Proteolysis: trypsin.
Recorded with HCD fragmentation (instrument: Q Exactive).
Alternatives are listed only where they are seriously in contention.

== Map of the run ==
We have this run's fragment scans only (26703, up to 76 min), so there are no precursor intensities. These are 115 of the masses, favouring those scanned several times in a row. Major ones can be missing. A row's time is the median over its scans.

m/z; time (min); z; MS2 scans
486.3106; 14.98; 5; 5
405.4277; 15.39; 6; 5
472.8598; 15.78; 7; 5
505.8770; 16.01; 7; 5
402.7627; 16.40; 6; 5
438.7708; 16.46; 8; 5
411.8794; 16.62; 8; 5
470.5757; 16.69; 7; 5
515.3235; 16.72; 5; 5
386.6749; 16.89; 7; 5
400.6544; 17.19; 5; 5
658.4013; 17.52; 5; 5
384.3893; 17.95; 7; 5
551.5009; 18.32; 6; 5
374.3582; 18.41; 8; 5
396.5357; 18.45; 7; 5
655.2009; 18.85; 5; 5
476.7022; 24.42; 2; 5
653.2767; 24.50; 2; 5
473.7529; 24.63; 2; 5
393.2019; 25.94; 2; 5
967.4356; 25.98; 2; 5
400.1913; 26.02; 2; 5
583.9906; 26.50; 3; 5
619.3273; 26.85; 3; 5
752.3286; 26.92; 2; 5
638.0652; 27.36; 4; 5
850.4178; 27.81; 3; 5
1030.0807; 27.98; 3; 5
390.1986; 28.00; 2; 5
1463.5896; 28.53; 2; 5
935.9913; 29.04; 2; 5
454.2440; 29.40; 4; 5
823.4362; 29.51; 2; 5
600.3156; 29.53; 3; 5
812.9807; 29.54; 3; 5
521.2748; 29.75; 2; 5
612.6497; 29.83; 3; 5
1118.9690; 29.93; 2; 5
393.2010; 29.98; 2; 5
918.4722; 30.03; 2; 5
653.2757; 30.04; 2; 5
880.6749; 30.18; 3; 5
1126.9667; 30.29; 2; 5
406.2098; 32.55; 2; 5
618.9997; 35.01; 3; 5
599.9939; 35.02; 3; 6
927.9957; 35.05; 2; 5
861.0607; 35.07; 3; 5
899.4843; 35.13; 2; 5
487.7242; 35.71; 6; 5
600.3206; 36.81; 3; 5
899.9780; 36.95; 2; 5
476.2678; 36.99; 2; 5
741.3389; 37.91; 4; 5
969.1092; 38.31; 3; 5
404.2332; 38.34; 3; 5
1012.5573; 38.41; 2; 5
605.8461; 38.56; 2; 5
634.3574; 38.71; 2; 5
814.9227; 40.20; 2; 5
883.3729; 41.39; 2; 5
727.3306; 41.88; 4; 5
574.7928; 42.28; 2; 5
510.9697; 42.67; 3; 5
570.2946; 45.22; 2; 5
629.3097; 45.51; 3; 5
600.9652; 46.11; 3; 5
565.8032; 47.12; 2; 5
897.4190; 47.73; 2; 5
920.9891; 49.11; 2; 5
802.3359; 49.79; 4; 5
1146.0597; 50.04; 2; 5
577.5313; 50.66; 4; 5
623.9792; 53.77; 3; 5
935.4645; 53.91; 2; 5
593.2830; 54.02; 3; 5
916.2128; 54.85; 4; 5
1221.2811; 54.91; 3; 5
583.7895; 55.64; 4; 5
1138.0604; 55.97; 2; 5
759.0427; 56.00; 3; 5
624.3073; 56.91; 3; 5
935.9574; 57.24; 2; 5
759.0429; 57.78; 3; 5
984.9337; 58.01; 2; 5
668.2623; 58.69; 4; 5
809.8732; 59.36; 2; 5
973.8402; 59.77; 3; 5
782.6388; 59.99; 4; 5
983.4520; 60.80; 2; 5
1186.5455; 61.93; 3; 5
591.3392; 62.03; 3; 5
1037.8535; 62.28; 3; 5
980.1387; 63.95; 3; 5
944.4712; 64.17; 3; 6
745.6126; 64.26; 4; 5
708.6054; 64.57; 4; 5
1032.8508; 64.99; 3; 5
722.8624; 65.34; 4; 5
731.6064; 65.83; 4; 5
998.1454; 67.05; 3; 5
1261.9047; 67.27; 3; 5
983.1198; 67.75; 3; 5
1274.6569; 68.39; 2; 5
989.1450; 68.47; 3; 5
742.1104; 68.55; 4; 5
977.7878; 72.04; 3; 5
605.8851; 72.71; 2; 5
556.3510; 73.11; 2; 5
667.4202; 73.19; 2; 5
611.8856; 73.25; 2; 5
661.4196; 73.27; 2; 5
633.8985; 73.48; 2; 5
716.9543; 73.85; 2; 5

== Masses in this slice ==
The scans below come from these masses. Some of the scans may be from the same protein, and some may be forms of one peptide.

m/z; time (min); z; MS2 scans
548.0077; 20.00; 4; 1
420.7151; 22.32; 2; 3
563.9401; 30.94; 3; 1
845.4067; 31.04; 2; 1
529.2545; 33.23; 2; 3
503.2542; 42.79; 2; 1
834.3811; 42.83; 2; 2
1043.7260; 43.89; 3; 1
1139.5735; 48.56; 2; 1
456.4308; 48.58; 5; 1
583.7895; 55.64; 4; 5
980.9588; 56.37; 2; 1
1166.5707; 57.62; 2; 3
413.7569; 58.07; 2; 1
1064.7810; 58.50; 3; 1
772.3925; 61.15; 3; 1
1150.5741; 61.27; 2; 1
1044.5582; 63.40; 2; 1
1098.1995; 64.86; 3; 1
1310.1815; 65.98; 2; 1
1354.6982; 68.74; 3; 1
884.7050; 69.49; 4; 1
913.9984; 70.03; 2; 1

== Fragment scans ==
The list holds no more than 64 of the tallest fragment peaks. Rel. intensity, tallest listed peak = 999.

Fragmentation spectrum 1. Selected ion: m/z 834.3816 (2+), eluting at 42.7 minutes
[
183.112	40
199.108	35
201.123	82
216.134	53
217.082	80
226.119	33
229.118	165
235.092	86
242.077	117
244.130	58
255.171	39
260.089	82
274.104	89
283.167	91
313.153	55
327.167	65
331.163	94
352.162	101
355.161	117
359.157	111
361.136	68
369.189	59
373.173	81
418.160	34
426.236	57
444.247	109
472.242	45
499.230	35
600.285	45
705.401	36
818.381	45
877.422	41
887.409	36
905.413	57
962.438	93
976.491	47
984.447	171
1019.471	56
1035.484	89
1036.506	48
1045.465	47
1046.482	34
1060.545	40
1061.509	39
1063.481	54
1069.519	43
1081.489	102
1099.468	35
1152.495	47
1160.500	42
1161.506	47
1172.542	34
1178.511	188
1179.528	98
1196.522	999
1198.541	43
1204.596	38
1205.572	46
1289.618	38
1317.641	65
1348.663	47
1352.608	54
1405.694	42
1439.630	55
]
Peak annotations: 235.092: y2 +TD; 984.447: y10; 1099.468: y11 +D; 1196.522: y12 +P; 1352.608: y14 +GV; 1439.630: y15 +S; 229.118: b2 +LD; 373.173: b4 +SG; 472.242: b5 +V; 1289.618: b13; 217.082: y2-H2O; 274.104: y3-H2O; 361.136: y4-H2O; 418.160: y5-H2O; 1178.511: y12-H2O; 355.161: b4-H2O; 201.123: a2; 444.247: a5; 226.119: int SGV-H2O; 242.077: int DSG-H2O; 244.130: int SGV; 260.089: int DSG; 359.157: int DSGV; 369.189: int PDR
First choice: LDSGVPDRFTGSGSGTD, high, 99%

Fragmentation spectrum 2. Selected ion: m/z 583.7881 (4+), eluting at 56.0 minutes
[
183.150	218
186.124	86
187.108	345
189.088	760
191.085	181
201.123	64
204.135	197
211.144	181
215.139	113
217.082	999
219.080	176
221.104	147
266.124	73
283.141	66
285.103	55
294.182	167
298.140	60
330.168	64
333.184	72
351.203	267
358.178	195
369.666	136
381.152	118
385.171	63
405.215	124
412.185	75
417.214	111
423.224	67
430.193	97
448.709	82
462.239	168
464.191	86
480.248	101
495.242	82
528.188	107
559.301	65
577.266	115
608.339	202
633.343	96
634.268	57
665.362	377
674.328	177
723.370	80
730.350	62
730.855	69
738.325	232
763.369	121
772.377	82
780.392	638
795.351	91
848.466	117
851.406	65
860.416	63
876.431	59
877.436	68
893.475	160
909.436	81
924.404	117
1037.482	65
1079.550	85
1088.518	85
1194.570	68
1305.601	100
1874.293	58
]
Peak annotations: 294.182: y2 +FK; 423.224: y3 +E; 780.392: y6 +NGK(cm); 893.475: y7 +L; 1079.550: y8 +W; 1194.570: y9 +D; 730.350: y11^2+ +HQ; 860.416: y13^2+ +IM(ox); 187.108: b2 +SV; 405.215: y3-H2O; 763.369: y6-NH3; 1305.601: y10-NH3; 795.351: y12-NH3^2+; 851.406: y13-H2O^2+; 385.171: b4-H2O; 330.168: int SEL; 358.178: int PIM(ox); 381.152: int HQD; 495.242: int PIM(ox)H; 528.188: int M(ox)HQD; 738.325: int PIM(ox)HQD; 730.855: y11^2+ iso1
First choice: SVSELPIM(ox)HQDWLNGK(cm)EFK, low, 40% / another sequence or form, low, 60%

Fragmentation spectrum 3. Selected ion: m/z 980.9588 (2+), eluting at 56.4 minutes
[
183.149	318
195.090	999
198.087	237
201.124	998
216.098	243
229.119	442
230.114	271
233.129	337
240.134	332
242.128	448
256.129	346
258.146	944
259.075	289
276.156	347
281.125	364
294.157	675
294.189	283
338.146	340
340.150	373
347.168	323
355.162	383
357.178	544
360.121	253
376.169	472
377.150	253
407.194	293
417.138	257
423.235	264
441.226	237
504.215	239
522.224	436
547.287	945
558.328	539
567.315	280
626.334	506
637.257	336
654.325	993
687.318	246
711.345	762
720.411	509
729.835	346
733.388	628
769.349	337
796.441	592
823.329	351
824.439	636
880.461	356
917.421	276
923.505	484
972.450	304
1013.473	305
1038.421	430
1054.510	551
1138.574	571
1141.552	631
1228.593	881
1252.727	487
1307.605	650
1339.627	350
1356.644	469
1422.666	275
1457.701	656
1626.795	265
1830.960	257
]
Peak annotations: 347.168: y3 +GDR; 547.287: y5 +SL; 733.388: y7 +SV; 880.461: y8 +F; 1054.510: y10 +SS; 1141.552: y11 +S; 1228.593: y12 +S; 1356.644: y13 +Q; 1457.701: y14 +T; 229.119: b2 +DI; 357.178: b3 +Q; 504.215: b4 +M(ox); 1339.627: y13-NH3; 340.150: b3-NH3; 201.124: a2; 972.450: parent-NH3^2+; 240.134: int SLG-H2O; 258.146: int SLG; 377.150: int QM(ox)T
First choice: DIQM(ox)TQSSSSFSVSLGDR, fairly high, 90%

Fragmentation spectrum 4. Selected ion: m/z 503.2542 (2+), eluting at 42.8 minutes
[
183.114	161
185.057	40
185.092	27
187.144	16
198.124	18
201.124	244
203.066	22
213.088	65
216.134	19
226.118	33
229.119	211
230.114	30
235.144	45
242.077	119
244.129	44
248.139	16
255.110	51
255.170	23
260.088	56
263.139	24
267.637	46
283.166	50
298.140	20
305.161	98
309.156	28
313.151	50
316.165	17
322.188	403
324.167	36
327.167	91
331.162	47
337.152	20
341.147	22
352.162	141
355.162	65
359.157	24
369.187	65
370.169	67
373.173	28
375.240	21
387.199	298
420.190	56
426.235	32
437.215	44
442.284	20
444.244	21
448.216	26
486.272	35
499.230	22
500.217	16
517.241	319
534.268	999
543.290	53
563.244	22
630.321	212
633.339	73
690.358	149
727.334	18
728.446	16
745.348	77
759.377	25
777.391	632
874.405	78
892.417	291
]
Against scan 1, the neutral mass is about 662.25 Da lighter. Recurring here: scan 1's b2 and b4. Shifted by that mass: scan 1's y10 to 322.188 (y2 here), y11 to 437.215 (y3 here), y12 to 534.268 (y4 here), y14 to 690.358 (y6 here), y15 to 777.391 (y7 here).
Peak annotations: 322.188: y2 +RF; 437.215: y3 +D; 534.268: y4 +P; 267.637: y4^2+; 633.339: y5 +V; 690.358: y6 +G; 777.391: y7 +S; 892.417: y8 +D; 229.119: b2 +LD; 373.173: b4 +SG; 305.161: y2-NH3; 420.190: y3-NH3; 517.241: y4-NH3; 759.377: y7-H2O; 874.405: y8-H2O; 298.140: b3-H2O; 355.162: b4-H2O; 201.124: a2; 185.057: int DS-H2O; 185.092: int PD-CO; 203.066: int DS; 213.088: int PD; 226.118: int SGV-H2O; 242.077: int DSG-H2O; 244.129: int SGV; 260.088: int DSG; 359.157: int DSGV; 369.187: int PDR
First choice: LDSGVPDRF, high, 99%

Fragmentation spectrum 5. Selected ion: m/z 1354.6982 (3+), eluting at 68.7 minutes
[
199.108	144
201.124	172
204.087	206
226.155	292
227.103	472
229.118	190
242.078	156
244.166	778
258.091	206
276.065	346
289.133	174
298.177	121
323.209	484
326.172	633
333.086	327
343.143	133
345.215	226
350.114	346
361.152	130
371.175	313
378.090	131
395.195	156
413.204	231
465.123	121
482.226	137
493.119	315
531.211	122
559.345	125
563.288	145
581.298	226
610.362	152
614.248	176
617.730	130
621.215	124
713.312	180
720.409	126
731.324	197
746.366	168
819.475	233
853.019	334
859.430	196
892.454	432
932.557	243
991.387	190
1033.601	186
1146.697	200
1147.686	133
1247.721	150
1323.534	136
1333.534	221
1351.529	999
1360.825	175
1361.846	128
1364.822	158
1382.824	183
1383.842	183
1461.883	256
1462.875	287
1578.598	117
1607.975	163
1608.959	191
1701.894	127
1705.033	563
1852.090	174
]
Peak annotations: 244.166: y2 +PK; 345.215: y3 +T; 559.345: y5 +TL; 1608.959: y14; 276.065: b2 +DC(cam); 333.086: b3 +G; 493.119: b4 +C(cam); 621.215: b5 +K; 991.387: b8 +PC(cam)I; 1351.529: b11 +C(cam)TV; 226.155: y2-H2O; 617.730: b10-H2O^2+; 1333.534: b11-H2O; 465.123: a4; 1323.534: a11; 298.177: int TVP; 323.209: int PPK; 326.172: int VPE; 343.143: int C(cam)TV-H2O; 361.152: int C(cam)TV; 371.175: int PC(cam)I; 378.090: int C(cam)GC(cam); 413.204: int PEVS; 531.211: int PC(cam)IC(cam); 731.324: int PC(cam)IC(cam)TV
First choice: DC(cam)GC(cam)KPC(cam)IC(cam)TVPEVSSVFIFPPKPK(cm)DVLTITLTPK, very low, 20% / DC(cam)GC(cam)KPC(cam)IC(cam)TVPEVSSVFIFPPK(cm)PKDVLTITLTPK, very low, 15% / another sequence or form, medium, 65%

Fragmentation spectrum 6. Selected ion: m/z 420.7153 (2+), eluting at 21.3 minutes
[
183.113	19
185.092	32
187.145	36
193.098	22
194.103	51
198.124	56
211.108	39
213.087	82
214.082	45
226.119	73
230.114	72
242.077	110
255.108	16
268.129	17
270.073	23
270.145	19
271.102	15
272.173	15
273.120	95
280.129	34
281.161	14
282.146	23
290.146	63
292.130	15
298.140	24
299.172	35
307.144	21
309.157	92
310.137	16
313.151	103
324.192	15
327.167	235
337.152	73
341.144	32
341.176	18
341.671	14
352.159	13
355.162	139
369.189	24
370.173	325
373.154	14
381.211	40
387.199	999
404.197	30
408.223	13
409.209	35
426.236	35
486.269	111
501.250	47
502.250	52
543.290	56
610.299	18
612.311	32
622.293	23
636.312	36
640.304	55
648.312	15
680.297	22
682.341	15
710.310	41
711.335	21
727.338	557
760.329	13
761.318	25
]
Peak annotations: 290.146: y2 +DR; 387.199: y3 +P; 486.269: y4 +V; 543.290: y5 +G; 727.338: y7 +D(-h2o)S; 211.108: b2 +LD(-h2o); 298.140: b3 +S; 355.162: b4 +G; 273.120: y2-NH3; 369.189: y3-H2O; 370.173: y3-NH3; 612.311: y6-H2O; 710.310: y7-NH3; 193.098: b2-H2O; 280.129: b3-H2O; 337.152: b4-H2O; 183.113: a2; 270.145: a3; 327.167: a4; 185.092: int PD-CO; 213.087: int PD; 242.077: int D(-h2o)SG; 341.144: int D(-h2o)SGV
First choice: LD(-h2o)SGVPDR, fairly high, 85% / another sequence or form, very low, 15%

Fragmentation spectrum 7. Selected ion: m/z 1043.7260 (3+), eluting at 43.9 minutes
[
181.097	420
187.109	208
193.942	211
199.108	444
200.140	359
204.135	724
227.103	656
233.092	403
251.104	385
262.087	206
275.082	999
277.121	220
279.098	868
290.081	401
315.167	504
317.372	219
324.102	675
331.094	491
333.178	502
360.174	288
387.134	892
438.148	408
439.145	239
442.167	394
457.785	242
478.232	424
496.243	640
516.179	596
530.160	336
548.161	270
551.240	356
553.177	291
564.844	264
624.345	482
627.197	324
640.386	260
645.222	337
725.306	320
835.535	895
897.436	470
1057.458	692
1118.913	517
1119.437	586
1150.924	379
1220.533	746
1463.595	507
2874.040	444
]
Peak annotations: 204.135: y2 +GK; 333.178: y3 +E; 496.243: y4 +Y; 624.345: y5 +K; 897.436: y8 +SGE; 1057.458: y9 +C(cam); 1220.533: y10 +Y; 1150.924: y18^2+; 279.098: b2 +YD; 442.167: b3 +Y; 187.109: y2-NH3; 315.167: y3-H2O; 478.232: y4-H2O; 1463.595: y12-CH4SO; 251.104: a2; 387.134: int PEC(cam); 438.148: int YC(cam)N; 516.179: int PEC(cam)E; 553.177: int DYC(cam)N; 645.222: int PEC(cam)EE
First choice: YDYC(cam)NIPEC(cam)EEEC(cam)M(ox)YC(cam)SGEKYEGK, fairly high, 90%

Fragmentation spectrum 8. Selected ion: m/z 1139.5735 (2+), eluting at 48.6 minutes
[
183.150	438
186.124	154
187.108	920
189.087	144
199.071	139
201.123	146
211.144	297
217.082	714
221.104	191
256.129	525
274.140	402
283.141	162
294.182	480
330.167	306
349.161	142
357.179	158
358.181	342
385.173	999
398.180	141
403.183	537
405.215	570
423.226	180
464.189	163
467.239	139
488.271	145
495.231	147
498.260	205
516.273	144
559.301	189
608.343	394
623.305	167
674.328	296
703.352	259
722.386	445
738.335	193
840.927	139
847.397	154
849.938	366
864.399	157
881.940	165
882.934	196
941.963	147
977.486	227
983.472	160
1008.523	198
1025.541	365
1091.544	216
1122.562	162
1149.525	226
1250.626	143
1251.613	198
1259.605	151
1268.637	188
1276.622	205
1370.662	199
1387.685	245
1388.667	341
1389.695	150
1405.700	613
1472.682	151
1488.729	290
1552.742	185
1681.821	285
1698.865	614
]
Peak annotations: 294.182: y2 +FK; 423.226: y3 +E; 608.343: y5 +GK; 722.386: y6 +N; 1025.541: y8 +W(kyn)L; 1268.637: y10 +QD; 1405.700: y11 +H; 703.352: y11^2+; 1552.742: y12 +M(ox); 881.940: y14^2+ +PI; 187.108: b2 +SV; 274.140: b3 +S; 403.183: b4 +E; 516.273: b5 +L; 864.399: b15^2+; 405.215: y3-H2O; 1008.523: y8-NH3; 1122.562: y9-H2O; 1250.626: y10-H2O; 1251.613: y10-NH3; 1387.685: y11-H2O; 1388.667: y11-NH3; 1488.729: y12-CH4SO; 1698.865: y14-CH4SO; 849.938: y14-CH4SO^2+; 256.129: b3-H2O; 385.173: b4-H2O; 498.260: b5-H2O; 488.271: a5; 183.150: int LP-CO; 186.124: int GK; 189.087: int SE-CO; 199.071: int SE-H2O; 211.144: int LP; 217.082: int SE; 330.167: int SEL; 358.181: int PIM(ox)
First choice: SVSELPIM(ox)HQDW(kyn)LNGKEFK, fairly high, 85% / another sequence or form, very low, 15%

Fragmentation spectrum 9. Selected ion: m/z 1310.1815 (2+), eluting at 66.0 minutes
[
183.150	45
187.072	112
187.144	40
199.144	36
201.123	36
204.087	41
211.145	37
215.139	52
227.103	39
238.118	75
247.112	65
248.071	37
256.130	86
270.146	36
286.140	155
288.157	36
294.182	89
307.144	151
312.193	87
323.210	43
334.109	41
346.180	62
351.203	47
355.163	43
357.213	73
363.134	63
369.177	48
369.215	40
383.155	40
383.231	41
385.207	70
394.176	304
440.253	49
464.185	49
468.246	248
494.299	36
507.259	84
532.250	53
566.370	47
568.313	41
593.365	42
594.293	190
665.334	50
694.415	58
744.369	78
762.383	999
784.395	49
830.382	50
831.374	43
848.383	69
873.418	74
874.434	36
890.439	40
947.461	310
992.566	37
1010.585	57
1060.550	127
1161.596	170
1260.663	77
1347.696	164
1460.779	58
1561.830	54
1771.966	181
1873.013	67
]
Peak annotations: 307.144: y2 +C(cam)K; 394.176: y3 +S; 507.259: y4 +I; 594.293: y5 +S; 665.334: y6 +A; 762.383: y7 +P; 890.439: y8 +Q; 947.461: y9 +G; 1060.550: y10 +I; 1161.596: y11 +T; 1260.663: y12 +V; 1347.696: y13 +S; 1460.779: y14 +L; 1561.830: y15 +T; 1771.966: y17 +PL; 1873.013: y18 +T; 848.383: b8; 744.369: y7-H2O; 873.418: y8-NH3; 183.150: int PL-CO; 187.144: int LT-CO; 199.144: int VV; 201.123: int LS; 211.145: int PL; 215.139: int LT; 238.118: int PAS-H2O; 247.112: int VM(ox); 248.071: int SC(cam); 256.130: int PAS; 270.146: int SVT-H2O; 288.157: int SVT; 294.182: int TPL-H2O; 312.193: int TPL; 346.180: int VVM(ox); 369.215: int PASI; 440.253: int QTPL
First choice: GDVVM(ox)TQTPLTLSVTIGQPASISC(cam)K, high, 99%

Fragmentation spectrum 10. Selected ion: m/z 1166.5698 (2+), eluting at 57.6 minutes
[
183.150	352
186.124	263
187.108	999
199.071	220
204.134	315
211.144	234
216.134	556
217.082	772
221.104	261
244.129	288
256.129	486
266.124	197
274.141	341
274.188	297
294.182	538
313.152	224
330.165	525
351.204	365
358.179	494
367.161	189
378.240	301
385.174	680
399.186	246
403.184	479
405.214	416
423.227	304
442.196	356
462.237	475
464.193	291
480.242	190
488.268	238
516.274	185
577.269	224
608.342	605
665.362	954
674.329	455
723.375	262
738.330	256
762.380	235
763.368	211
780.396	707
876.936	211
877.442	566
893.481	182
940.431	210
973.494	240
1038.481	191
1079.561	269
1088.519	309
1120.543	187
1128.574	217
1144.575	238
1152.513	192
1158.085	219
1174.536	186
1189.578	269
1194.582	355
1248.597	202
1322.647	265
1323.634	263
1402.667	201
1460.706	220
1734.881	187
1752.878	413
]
Against scan 8, the neutral mass is about 53.99 Da heavier. Recurring here: that scan's b2, b3, b4, b5, y2 and y3. Shifted by that mass: that scan's y10 to 1322.647.
Peak annotations: 294.182: y2 +FK; 423.227: y3 +E; 780.396: y6 +NGK(cm); 893.481: y7 +L; 1079.561: y8 +W; 1194.582: y9 +D; 1322.647: y10 +Q; 187.108: b2 +SV; 274.141: b3 +S; 403.184: b4 +E; 516.274: b5 +L; 405.214: y3-H2O; 762.380: y6-H2O; 763.368: y6-NH3; 1752.878: y14-CH4SO; 256.129: b3-H2O; 385.174: b4-H2O; 1120.543: b10-H2O; 358.179: int PIM(ox); 738.330: int PIM(ox)HQD
First choice: SVSELPIM(ox)HQDWLNGK(cm)EFK, low, 55% / another sequence or form, low, 45%

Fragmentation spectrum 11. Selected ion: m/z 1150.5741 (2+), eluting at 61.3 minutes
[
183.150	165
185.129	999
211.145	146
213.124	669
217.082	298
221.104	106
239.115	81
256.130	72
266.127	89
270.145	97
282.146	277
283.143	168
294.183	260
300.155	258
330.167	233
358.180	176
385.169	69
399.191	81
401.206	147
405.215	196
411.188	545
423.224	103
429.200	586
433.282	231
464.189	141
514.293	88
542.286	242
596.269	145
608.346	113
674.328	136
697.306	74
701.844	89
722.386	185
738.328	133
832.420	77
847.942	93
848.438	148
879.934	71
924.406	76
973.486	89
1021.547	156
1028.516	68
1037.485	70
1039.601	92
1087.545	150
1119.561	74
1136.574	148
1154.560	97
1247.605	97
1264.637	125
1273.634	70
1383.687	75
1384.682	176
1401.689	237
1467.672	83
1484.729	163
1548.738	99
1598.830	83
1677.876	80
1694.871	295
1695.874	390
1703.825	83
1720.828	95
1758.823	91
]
Relative to scan 8, the neutral mass is about 22.00 Da heavier. Recurring here: scan 8's y2, y3, y5 and y6.
Peak annotations: 294.183: y2 +FK; 423.224: y3 +E; 608.346: y5 +GK; 722.386: y6 +N; 1021.547: y8 +WL; 1136.574: y9 +D; 1264.637: y10 +Q; 1401.689: y11 +H; 1548.738: y12 +M(ox); 879.934: y14^2+ +PI; 213.124: b2 +(+26)-SV; 300.155: b3 +S; 429.200: b4 +E; 542.286: b5 +L; 405.215: y3-H2O; 1119.561: y9-NH3; 1247.605: y10-NH3; 1383.687: y11-H2O; 1384.682: y11-NH3; 1484.729: y12-CH4SO; 1694.871: y14-CH4SO; 847.942: y14-CH4SO^2+; 282.146: b3-H2O; 411.188: b4-H2O; 185.129: a2; 401.206: a4; 183.150: int LP-CO; 211.145: int LP; 217.082: int SE; 266.127: int HQ; 330.167: int SEL; 358.180: int PIM(ox); 738.328: int PIM(ox)HQD; 848.438: y14-CH4SO^2+ iso1; 1695.874: y14-CH4SO iso1
First choice: (+26)-SVSELPIM(ox)HQDWLNGKEFK, fairly high, 90%

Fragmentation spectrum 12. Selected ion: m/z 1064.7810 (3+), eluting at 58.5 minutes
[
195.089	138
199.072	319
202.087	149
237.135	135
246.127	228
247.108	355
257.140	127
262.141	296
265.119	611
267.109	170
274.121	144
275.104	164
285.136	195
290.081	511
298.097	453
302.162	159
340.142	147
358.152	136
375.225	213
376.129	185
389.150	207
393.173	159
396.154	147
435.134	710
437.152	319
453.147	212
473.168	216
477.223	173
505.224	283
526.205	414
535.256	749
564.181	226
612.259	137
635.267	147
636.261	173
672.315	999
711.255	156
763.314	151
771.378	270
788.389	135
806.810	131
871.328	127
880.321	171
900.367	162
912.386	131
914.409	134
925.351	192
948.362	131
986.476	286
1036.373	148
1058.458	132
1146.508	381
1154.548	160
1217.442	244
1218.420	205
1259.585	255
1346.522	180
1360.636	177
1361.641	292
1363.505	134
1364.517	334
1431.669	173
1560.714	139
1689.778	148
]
Peak annotations: 262.141: y2 +DK; 375.225: y3 +L; 535.256: y4 +C(cam); 672.315: y5 +H; 771.378: y6 +V; 986.476: y8 +SQ; 1146.508: y9 +C(cam); 1259.585: y10 +L; 1360.636: y11 +T; 1431.669: y12 +A; 453.147: b3 +EYC(cam); 275.104: b2-H2O; 435.134: b3-H2O; 564.181: b4-H2O; 265.119: a2; 358.152: int HGY; 376.129: int C(cam)SQ; 389.150: int C(cam)LD; 437.152: int C(cam)EF; 505.224: int HGYF; 1361.641: y11 iso1
First choice: EYC(cam)EFM(ox)HGYFHEDATLC(cam)SQVHC(cam)LDK, medium, 75% / EYC(cam)EFMHGYFH(ox)EDATLC(cam)SQVHC(cam)LDK, very low, 10%

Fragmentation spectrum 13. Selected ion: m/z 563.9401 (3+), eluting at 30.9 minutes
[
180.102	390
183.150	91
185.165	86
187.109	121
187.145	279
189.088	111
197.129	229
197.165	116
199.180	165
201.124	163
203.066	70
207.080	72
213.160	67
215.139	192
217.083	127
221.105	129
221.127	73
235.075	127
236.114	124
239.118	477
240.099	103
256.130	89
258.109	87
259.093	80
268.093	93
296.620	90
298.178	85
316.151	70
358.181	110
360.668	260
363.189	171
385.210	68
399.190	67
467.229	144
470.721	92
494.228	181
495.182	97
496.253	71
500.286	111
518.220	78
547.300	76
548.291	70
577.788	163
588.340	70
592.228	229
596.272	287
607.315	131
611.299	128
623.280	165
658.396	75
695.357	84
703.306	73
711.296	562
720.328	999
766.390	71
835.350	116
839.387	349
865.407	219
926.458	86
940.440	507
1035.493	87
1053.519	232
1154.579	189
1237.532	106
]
Peak annotations: 467.229: y3 +YER; 596.272: y4 +E; 711.296: y5 +D; 839.387: y6 +K; 940.440: y7 +T; 470.721: y7^2+; 1053.519: y8 +L; 1154.579: y9 +T; 577.788: y9^2+; 235.075: b2 +M(ox)S; 1035.493: y8-H2O; 258.109: b3-CH4SO; 518.220: b5-H2O; 207.080: a2
First choice: M(ox)SSTLTLTKDEYER, high, 99%

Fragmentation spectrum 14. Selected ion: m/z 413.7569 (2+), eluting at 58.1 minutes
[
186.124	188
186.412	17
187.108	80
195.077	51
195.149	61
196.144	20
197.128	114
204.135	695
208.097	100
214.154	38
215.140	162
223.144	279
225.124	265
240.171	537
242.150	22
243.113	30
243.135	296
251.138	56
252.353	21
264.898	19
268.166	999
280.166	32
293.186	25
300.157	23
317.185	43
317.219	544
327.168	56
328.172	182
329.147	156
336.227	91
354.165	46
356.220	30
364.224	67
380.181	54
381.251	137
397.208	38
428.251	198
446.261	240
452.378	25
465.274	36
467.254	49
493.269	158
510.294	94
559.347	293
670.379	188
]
Peak annotations: 204.135: y2 +GK; 317.219: y3 +I; 446.261: y4 +E; 381.251: b4; 510.294: b5 +E; 186.124: y2-H2O; 187.108: y2-NH3; 428.251: y4-H2O; 268.166: int PIG; 300.157: int IGE; 397.208: int PIGE
First choice: LPIGEIGK, low, 45% / LPGIEIGK, very low, 35% / another sequence or form, very low, 20%

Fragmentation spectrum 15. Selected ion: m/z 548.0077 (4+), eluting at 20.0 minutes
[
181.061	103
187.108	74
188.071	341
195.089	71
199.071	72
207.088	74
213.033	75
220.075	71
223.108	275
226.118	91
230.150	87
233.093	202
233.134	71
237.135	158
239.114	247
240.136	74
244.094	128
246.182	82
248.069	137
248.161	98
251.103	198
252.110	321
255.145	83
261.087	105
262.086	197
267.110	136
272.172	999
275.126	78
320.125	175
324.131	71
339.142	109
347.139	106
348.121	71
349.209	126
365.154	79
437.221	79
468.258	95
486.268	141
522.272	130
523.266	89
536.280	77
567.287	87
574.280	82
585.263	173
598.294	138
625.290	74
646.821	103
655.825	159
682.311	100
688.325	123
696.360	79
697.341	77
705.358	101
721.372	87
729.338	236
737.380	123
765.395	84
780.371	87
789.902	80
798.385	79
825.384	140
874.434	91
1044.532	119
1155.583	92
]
Peak annotations: none made
First choice: no peptide assigned

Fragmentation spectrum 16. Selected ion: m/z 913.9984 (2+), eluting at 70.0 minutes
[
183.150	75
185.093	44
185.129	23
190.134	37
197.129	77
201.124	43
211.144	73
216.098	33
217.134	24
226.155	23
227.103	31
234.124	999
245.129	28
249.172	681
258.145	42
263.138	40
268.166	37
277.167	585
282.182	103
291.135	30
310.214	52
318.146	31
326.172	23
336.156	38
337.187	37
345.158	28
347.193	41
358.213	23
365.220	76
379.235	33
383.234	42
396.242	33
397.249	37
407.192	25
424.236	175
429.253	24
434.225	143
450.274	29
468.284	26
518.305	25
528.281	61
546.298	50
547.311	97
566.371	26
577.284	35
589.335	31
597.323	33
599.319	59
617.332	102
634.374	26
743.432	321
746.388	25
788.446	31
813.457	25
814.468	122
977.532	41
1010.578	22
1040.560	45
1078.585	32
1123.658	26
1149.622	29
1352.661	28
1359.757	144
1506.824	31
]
Peak annotations: 1010.578: y9; 1123.658: y10 +L; 291.135: b2 +(+26)-TY; 226.155: y2-H2O; 1040.560: b8-H2O; 599.319: b9-NH3^2+; 263.138: a2
First choice: (+26)-TYLNWLLQRPGQSPK, very low, 30% / another sequence or form, medium, 70%

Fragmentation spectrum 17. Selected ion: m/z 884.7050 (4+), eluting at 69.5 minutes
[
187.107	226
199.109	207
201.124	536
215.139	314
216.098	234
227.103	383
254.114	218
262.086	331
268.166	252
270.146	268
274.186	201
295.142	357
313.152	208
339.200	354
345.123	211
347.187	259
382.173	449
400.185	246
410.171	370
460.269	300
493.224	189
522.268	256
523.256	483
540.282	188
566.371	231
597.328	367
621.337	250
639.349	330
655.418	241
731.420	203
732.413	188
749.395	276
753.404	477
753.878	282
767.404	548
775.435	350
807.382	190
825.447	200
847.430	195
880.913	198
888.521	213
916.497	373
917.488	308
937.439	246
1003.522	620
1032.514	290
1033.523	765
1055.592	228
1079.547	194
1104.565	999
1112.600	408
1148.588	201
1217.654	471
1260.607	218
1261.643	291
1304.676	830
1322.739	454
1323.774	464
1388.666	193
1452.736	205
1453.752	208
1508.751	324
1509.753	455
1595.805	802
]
Peak annotations: 274.186: y2 +VR; 460.269: y3 +W; 597.328: y4 +H; 753.404: y6 +GV; 916.497: y7 +Y; 1003.522: y8 +S; 1104.565: y9 +T; 1217.654: y10 +L; 1304.676: y11 +S; 1508.751: y13 +GF; 1595.805: y14 +S; 216.098: b2 +QS; 540.282: b6; 639.349: b7 +V; 767.404: b8 +Q; 1079.547: b11 +PSQ; 410.171: b5-NH3; 522.268: b6-H2O; 523.256: b6-NH3; 621.337: b7-H2O; 749.395: b8-H2O; 847.430: b9-NH3; 1148.588: b12-H2O; 1261.643: b13-H2O; 187.107: int VS; 201.124: int SL; 215.139: int IT; 262.086: int TC(cam); 268.166: int PGL; 295.142: int QPS-H2O; 313.152: int QPS; 400.185: int PSQS; 1509.753: y13 iso1
First choice: QSGPGLVQPSQSLSITC(cam)TVSGFSLTSYGVHWVR, fairly high, 90%

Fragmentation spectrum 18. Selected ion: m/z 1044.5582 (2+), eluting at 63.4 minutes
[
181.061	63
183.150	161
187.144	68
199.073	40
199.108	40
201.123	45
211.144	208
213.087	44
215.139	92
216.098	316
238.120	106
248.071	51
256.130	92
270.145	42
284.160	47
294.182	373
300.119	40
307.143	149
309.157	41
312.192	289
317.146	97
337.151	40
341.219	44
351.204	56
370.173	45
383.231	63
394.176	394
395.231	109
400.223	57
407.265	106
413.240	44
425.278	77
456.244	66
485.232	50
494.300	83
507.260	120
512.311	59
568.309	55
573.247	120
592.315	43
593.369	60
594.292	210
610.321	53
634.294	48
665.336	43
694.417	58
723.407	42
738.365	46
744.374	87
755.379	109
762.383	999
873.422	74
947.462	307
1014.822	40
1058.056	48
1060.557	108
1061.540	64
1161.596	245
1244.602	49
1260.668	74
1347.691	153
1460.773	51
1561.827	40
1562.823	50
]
Peak annotations: 307.143: y2 +C(cam)K; 394.176: y3 +S; 507.260: y4 +I; 594.292: y5 +S; 665.336: y6 +A; 762.383: y7 +P; 947.462: y9 +GQ; 1060.557: y10 +I; 1161.596: y11 +T; 1260.668: y12 +V; 1347.691: y13 +S; 1460.773: y14 +L; 1561.827: y15 +T; 317.146: b3 +TQS; 744.374: y7-H2O; 873.422: y8-NH3; 213.087: b2-NH3; 300.119: b3-NH3; 610.321: b6-H2O; 723.407: b7-H2O; 183.150: int PL-CO; 187.144: int LT-CO; 201.123: int LS; 211.144: int PL; 215.139: int LT; 216.098: int QS; 238.120: int PAS-H2O; 248.071: int SC(cam); 256.130: int PAS; 294.182: int PLT-H2O; 312.192: int PLT; 400.223: int TIGQ; 425.278: int PLTL; 456.244: int PASIS; 512.311: int PLTLS; 1562.823: y15 iso1
First choice: TQSPLTLSVTIGQPASISC(cam)K, high, 99%

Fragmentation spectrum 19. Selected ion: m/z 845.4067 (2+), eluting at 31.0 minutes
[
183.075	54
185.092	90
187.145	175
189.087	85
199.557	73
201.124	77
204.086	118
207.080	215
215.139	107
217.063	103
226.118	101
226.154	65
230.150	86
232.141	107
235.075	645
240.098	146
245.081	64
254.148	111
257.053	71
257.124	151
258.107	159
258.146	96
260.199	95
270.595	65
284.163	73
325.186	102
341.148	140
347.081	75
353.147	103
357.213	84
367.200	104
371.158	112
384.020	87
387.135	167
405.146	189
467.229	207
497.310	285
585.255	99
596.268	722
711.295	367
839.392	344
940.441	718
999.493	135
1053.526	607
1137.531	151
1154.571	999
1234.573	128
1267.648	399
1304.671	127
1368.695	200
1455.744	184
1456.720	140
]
Same neutral mass as scan 13, at another charge and at about the same time. The peaks in common include that scan's b2, y3, y4, y5, y6, y7, y8 and y9.
Peak annotations: 467.229: y3 +YER; 596.268: y4 +E; 711.295: y5 +D; 839.392: y6 +K; 940.441: y7 +T; 1053.526: y8 +L; 1154.571: y9 +T; 1267.648: y10 +L; 1368.695: y11 +T; 1455.744: y12 +S; 235.075: b2 +M(ox)S; 1137.531: y9-NH3; 217.063: b2-H2O; 258.107: b3-CH4SO; 405.146: b4-H2O; 207.080: a2; 187.145: int TL-CO; 189.087: int ST; 215.139: int TL; 230.150: int TK
First choice: M(ox)SSTLTLTKDEYER, high, 99%

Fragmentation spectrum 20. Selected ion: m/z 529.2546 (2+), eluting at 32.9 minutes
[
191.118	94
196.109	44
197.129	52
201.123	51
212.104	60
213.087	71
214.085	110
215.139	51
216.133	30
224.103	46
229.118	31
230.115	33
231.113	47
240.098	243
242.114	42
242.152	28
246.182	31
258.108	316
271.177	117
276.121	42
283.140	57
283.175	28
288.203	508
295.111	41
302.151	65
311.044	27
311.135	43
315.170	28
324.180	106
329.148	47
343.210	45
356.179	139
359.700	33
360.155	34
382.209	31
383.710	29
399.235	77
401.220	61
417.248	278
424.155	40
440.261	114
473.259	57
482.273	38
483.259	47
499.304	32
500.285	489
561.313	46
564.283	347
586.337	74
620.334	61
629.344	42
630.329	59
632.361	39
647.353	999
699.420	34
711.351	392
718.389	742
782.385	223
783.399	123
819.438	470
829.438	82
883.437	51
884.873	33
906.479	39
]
Peak annotations: 288.203: y2 +LR; 417.248: y3 +E; 711.351: y5 +YM; 356.179: y5^2+; 782.385: y6 +A; 883.437: y7 +T; 276.121: b3 +SST; 271.177: y2-NH3; 399.235: y3-H2O; 258.108: b3-H2O; 329.148: b4-H2O; 424.155: int YME
First choice: SSTAYMELR, high, 99%

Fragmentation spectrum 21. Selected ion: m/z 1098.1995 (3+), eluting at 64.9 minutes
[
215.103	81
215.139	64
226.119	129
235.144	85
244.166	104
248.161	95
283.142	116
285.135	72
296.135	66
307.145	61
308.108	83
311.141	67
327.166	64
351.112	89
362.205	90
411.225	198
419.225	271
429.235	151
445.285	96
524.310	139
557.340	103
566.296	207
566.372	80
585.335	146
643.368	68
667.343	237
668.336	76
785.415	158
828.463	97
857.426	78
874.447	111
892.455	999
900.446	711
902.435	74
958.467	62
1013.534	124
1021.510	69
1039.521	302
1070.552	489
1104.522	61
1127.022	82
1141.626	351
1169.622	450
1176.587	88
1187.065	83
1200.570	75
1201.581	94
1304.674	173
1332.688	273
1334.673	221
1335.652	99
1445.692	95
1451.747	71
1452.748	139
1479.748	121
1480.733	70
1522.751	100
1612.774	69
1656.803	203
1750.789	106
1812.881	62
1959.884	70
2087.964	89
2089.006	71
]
Peak annotations: 248.161: y2 +TK; 362.205: y4 +GG; 419.225: y5 +G; 566.296: y6 +F; 667.343: y7 +T; 585.335: b5; 785.415: b7 +AE; 900.446: b8 +D; 1013.534: b9 +L; 1070.552: b10 +G; 1169.622: b11 +V; 1332.688: b12 +Y; 2089.006: b18; 1187.065: b20^2+ +HF; 1104.522: b19-H2O^2+; 557.340: a5; 1141.626: a11; 296.135: int ASH
First choice: ISRVEAEDLGVYYC(cam)FQASHFPRTFGGGTK, high, 99%

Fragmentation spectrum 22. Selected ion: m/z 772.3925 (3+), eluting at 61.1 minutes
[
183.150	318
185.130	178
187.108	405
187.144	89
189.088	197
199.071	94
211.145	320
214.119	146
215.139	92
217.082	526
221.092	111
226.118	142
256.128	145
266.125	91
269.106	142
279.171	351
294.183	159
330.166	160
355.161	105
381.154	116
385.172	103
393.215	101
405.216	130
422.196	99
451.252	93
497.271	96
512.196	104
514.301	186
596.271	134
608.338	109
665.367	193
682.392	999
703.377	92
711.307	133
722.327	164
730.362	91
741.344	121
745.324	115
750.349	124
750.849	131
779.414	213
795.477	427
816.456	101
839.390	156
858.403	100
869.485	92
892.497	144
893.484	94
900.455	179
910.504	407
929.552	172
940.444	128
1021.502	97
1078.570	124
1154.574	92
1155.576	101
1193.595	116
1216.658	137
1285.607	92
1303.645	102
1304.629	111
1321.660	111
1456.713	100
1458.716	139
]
Relative to scan 8, the neutral mass is about 37.02 Da heavier. The peaks in common include scan 8's b2 and y2. Shifted by that mass, divided by the ion's charge: that scan's y14^2+ to 900.455.
Peak annotations: 294.183: y2 +FK; 608.338: y4 +K(cam)E; 665.367: y5 +G; 779.414: y6 +N; 892.497: y7 +L; 1078.570: y8 +W; 1193.595: y9 +D; 1321.660: y10 +Q; 1458.716: y11 +H; 900.455: y14^2+ +PIM; 1021.502: y16^2+ +EL; 187.108: b2 +SV; 405.216: y3-H2O; 1303.645: y10-H2O; 1304.629: y10-NH3; 256.128: b3-H2O; 385.172: b4-H2O; 330.166: int SEL; 381.154: int HQD; 512.196: int MHQD; 722.327: int PIMHQD
First choice: SVSELPIMHQDWLNGK(cam)EFK, medium, 70% / another sequence or form, very low, 30%

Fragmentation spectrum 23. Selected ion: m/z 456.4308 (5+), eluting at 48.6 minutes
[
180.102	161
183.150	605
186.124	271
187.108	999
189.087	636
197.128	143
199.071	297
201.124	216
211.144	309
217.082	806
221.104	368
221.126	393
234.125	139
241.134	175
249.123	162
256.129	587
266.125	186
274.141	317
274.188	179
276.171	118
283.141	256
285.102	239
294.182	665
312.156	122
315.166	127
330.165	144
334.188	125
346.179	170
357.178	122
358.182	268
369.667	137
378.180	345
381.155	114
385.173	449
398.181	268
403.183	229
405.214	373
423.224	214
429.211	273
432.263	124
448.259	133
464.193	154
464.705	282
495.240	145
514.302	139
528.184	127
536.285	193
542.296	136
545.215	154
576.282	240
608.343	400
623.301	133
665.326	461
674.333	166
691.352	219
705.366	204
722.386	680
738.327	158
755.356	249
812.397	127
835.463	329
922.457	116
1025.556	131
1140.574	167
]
The same neutral mass as scan 8, at another charge and at about the same time. Shared peaks include scan 8's b2, b3, b4, y2, y3, y5 and y6.
Peak annotations: 294.182: y2 +FK; 423.224: y3 +E; 608.343: y5 +GK; 722.386: y6 +N; 835.463: y7 +L; 1140.574: y9 +DW(kyn); 187.108: b2 +SV; 274.141: b3 +S; 403.183: b4 +E; 276.171: y2-H2O; 405.214: y3-H2O; 705.366: y6-NH3; 256.129: b3-H2O; 385.173: b4-H2O; 312.156: int SEL-H2O; 315.166: int GKE; 330.165: int SEL; 358.182: int PIM(ox); 381.155: int HQD; 429.211: int NGKE; 495.240: int PIM(ox)H; 623.301: int PIM(ox)HQ; 738.327: int PIM(ox)HQD
First choice: SVSELPIM(ox)HQDW(kyn)LNGKEFK, fairly high, 85% / another sequence or form, very low, 15%

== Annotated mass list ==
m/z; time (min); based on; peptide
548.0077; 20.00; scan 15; no label
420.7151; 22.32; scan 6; LD(-h2o)SGVPDR
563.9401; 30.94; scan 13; M(ox)SSTLTLTKDEYER
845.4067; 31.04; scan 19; M(ox)SSTLTLTKDEYER
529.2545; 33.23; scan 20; SSTAYMELR
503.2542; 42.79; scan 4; LDSGVPDRF
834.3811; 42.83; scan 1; LDSGVPDRFTGSGSGTD
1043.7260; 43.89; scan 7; YDYC(cam)NIPEC(cam)EEEC(cam)M(ox)YC(cam)SGEKYEGK
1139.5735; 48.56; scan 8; SVSELPIM(ox)HQDW(kyn)LNGKEFK
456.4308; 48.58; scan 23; SVSELPIM(ox)HQDW(kyn)LNGKEFK
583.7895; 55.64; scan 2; SVSELPIM(ox)HQDWLNGK(cm)EFK (only a guess)
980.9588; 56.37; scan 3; DIQM(ox)TQSSSSFSVSLGDR
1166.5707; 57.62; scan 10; SVSELPIM(ox)HQDWLNGK(cm)EFK (uncertain)
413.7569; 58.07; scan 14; LPIGEIGK (only a guess)
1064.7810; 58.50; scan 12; EYC(cam)EFM(ox)HGYFHEDATLC(cam)SQVHC(cam)LDK (site uncertain)
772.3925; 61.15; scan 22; SVSELPIMHQDWLNGK(cam)EFK (uncertain)
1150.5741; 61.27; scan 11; (+26)-SVSELPIM(ox)HQDWLNGKEFK
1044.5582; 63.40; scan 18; TQSPLTLSVTIGQPASISC(cam)K
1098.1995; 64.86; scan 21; ISRVEAEDLGVYYC(cam)FQASHFPRTFGGGTK
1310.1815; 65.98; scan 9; GDVVM(ox)TQTPLTLSVTIGQPASISC(cam)K
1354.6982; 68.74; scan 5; DC(cam)GC(cam)KPC(cam)IC(cam)TVPEVSSVFIFPPKPK(cm)DVLTITLTPK (only a guess)
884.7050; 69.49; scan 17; QSGPGLVQPSQSLSITC(cam)TVSGFSLTSYGVHWVR
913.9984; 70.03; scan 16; (+26)-TYLNWLLQRPGQSPK (only a guess)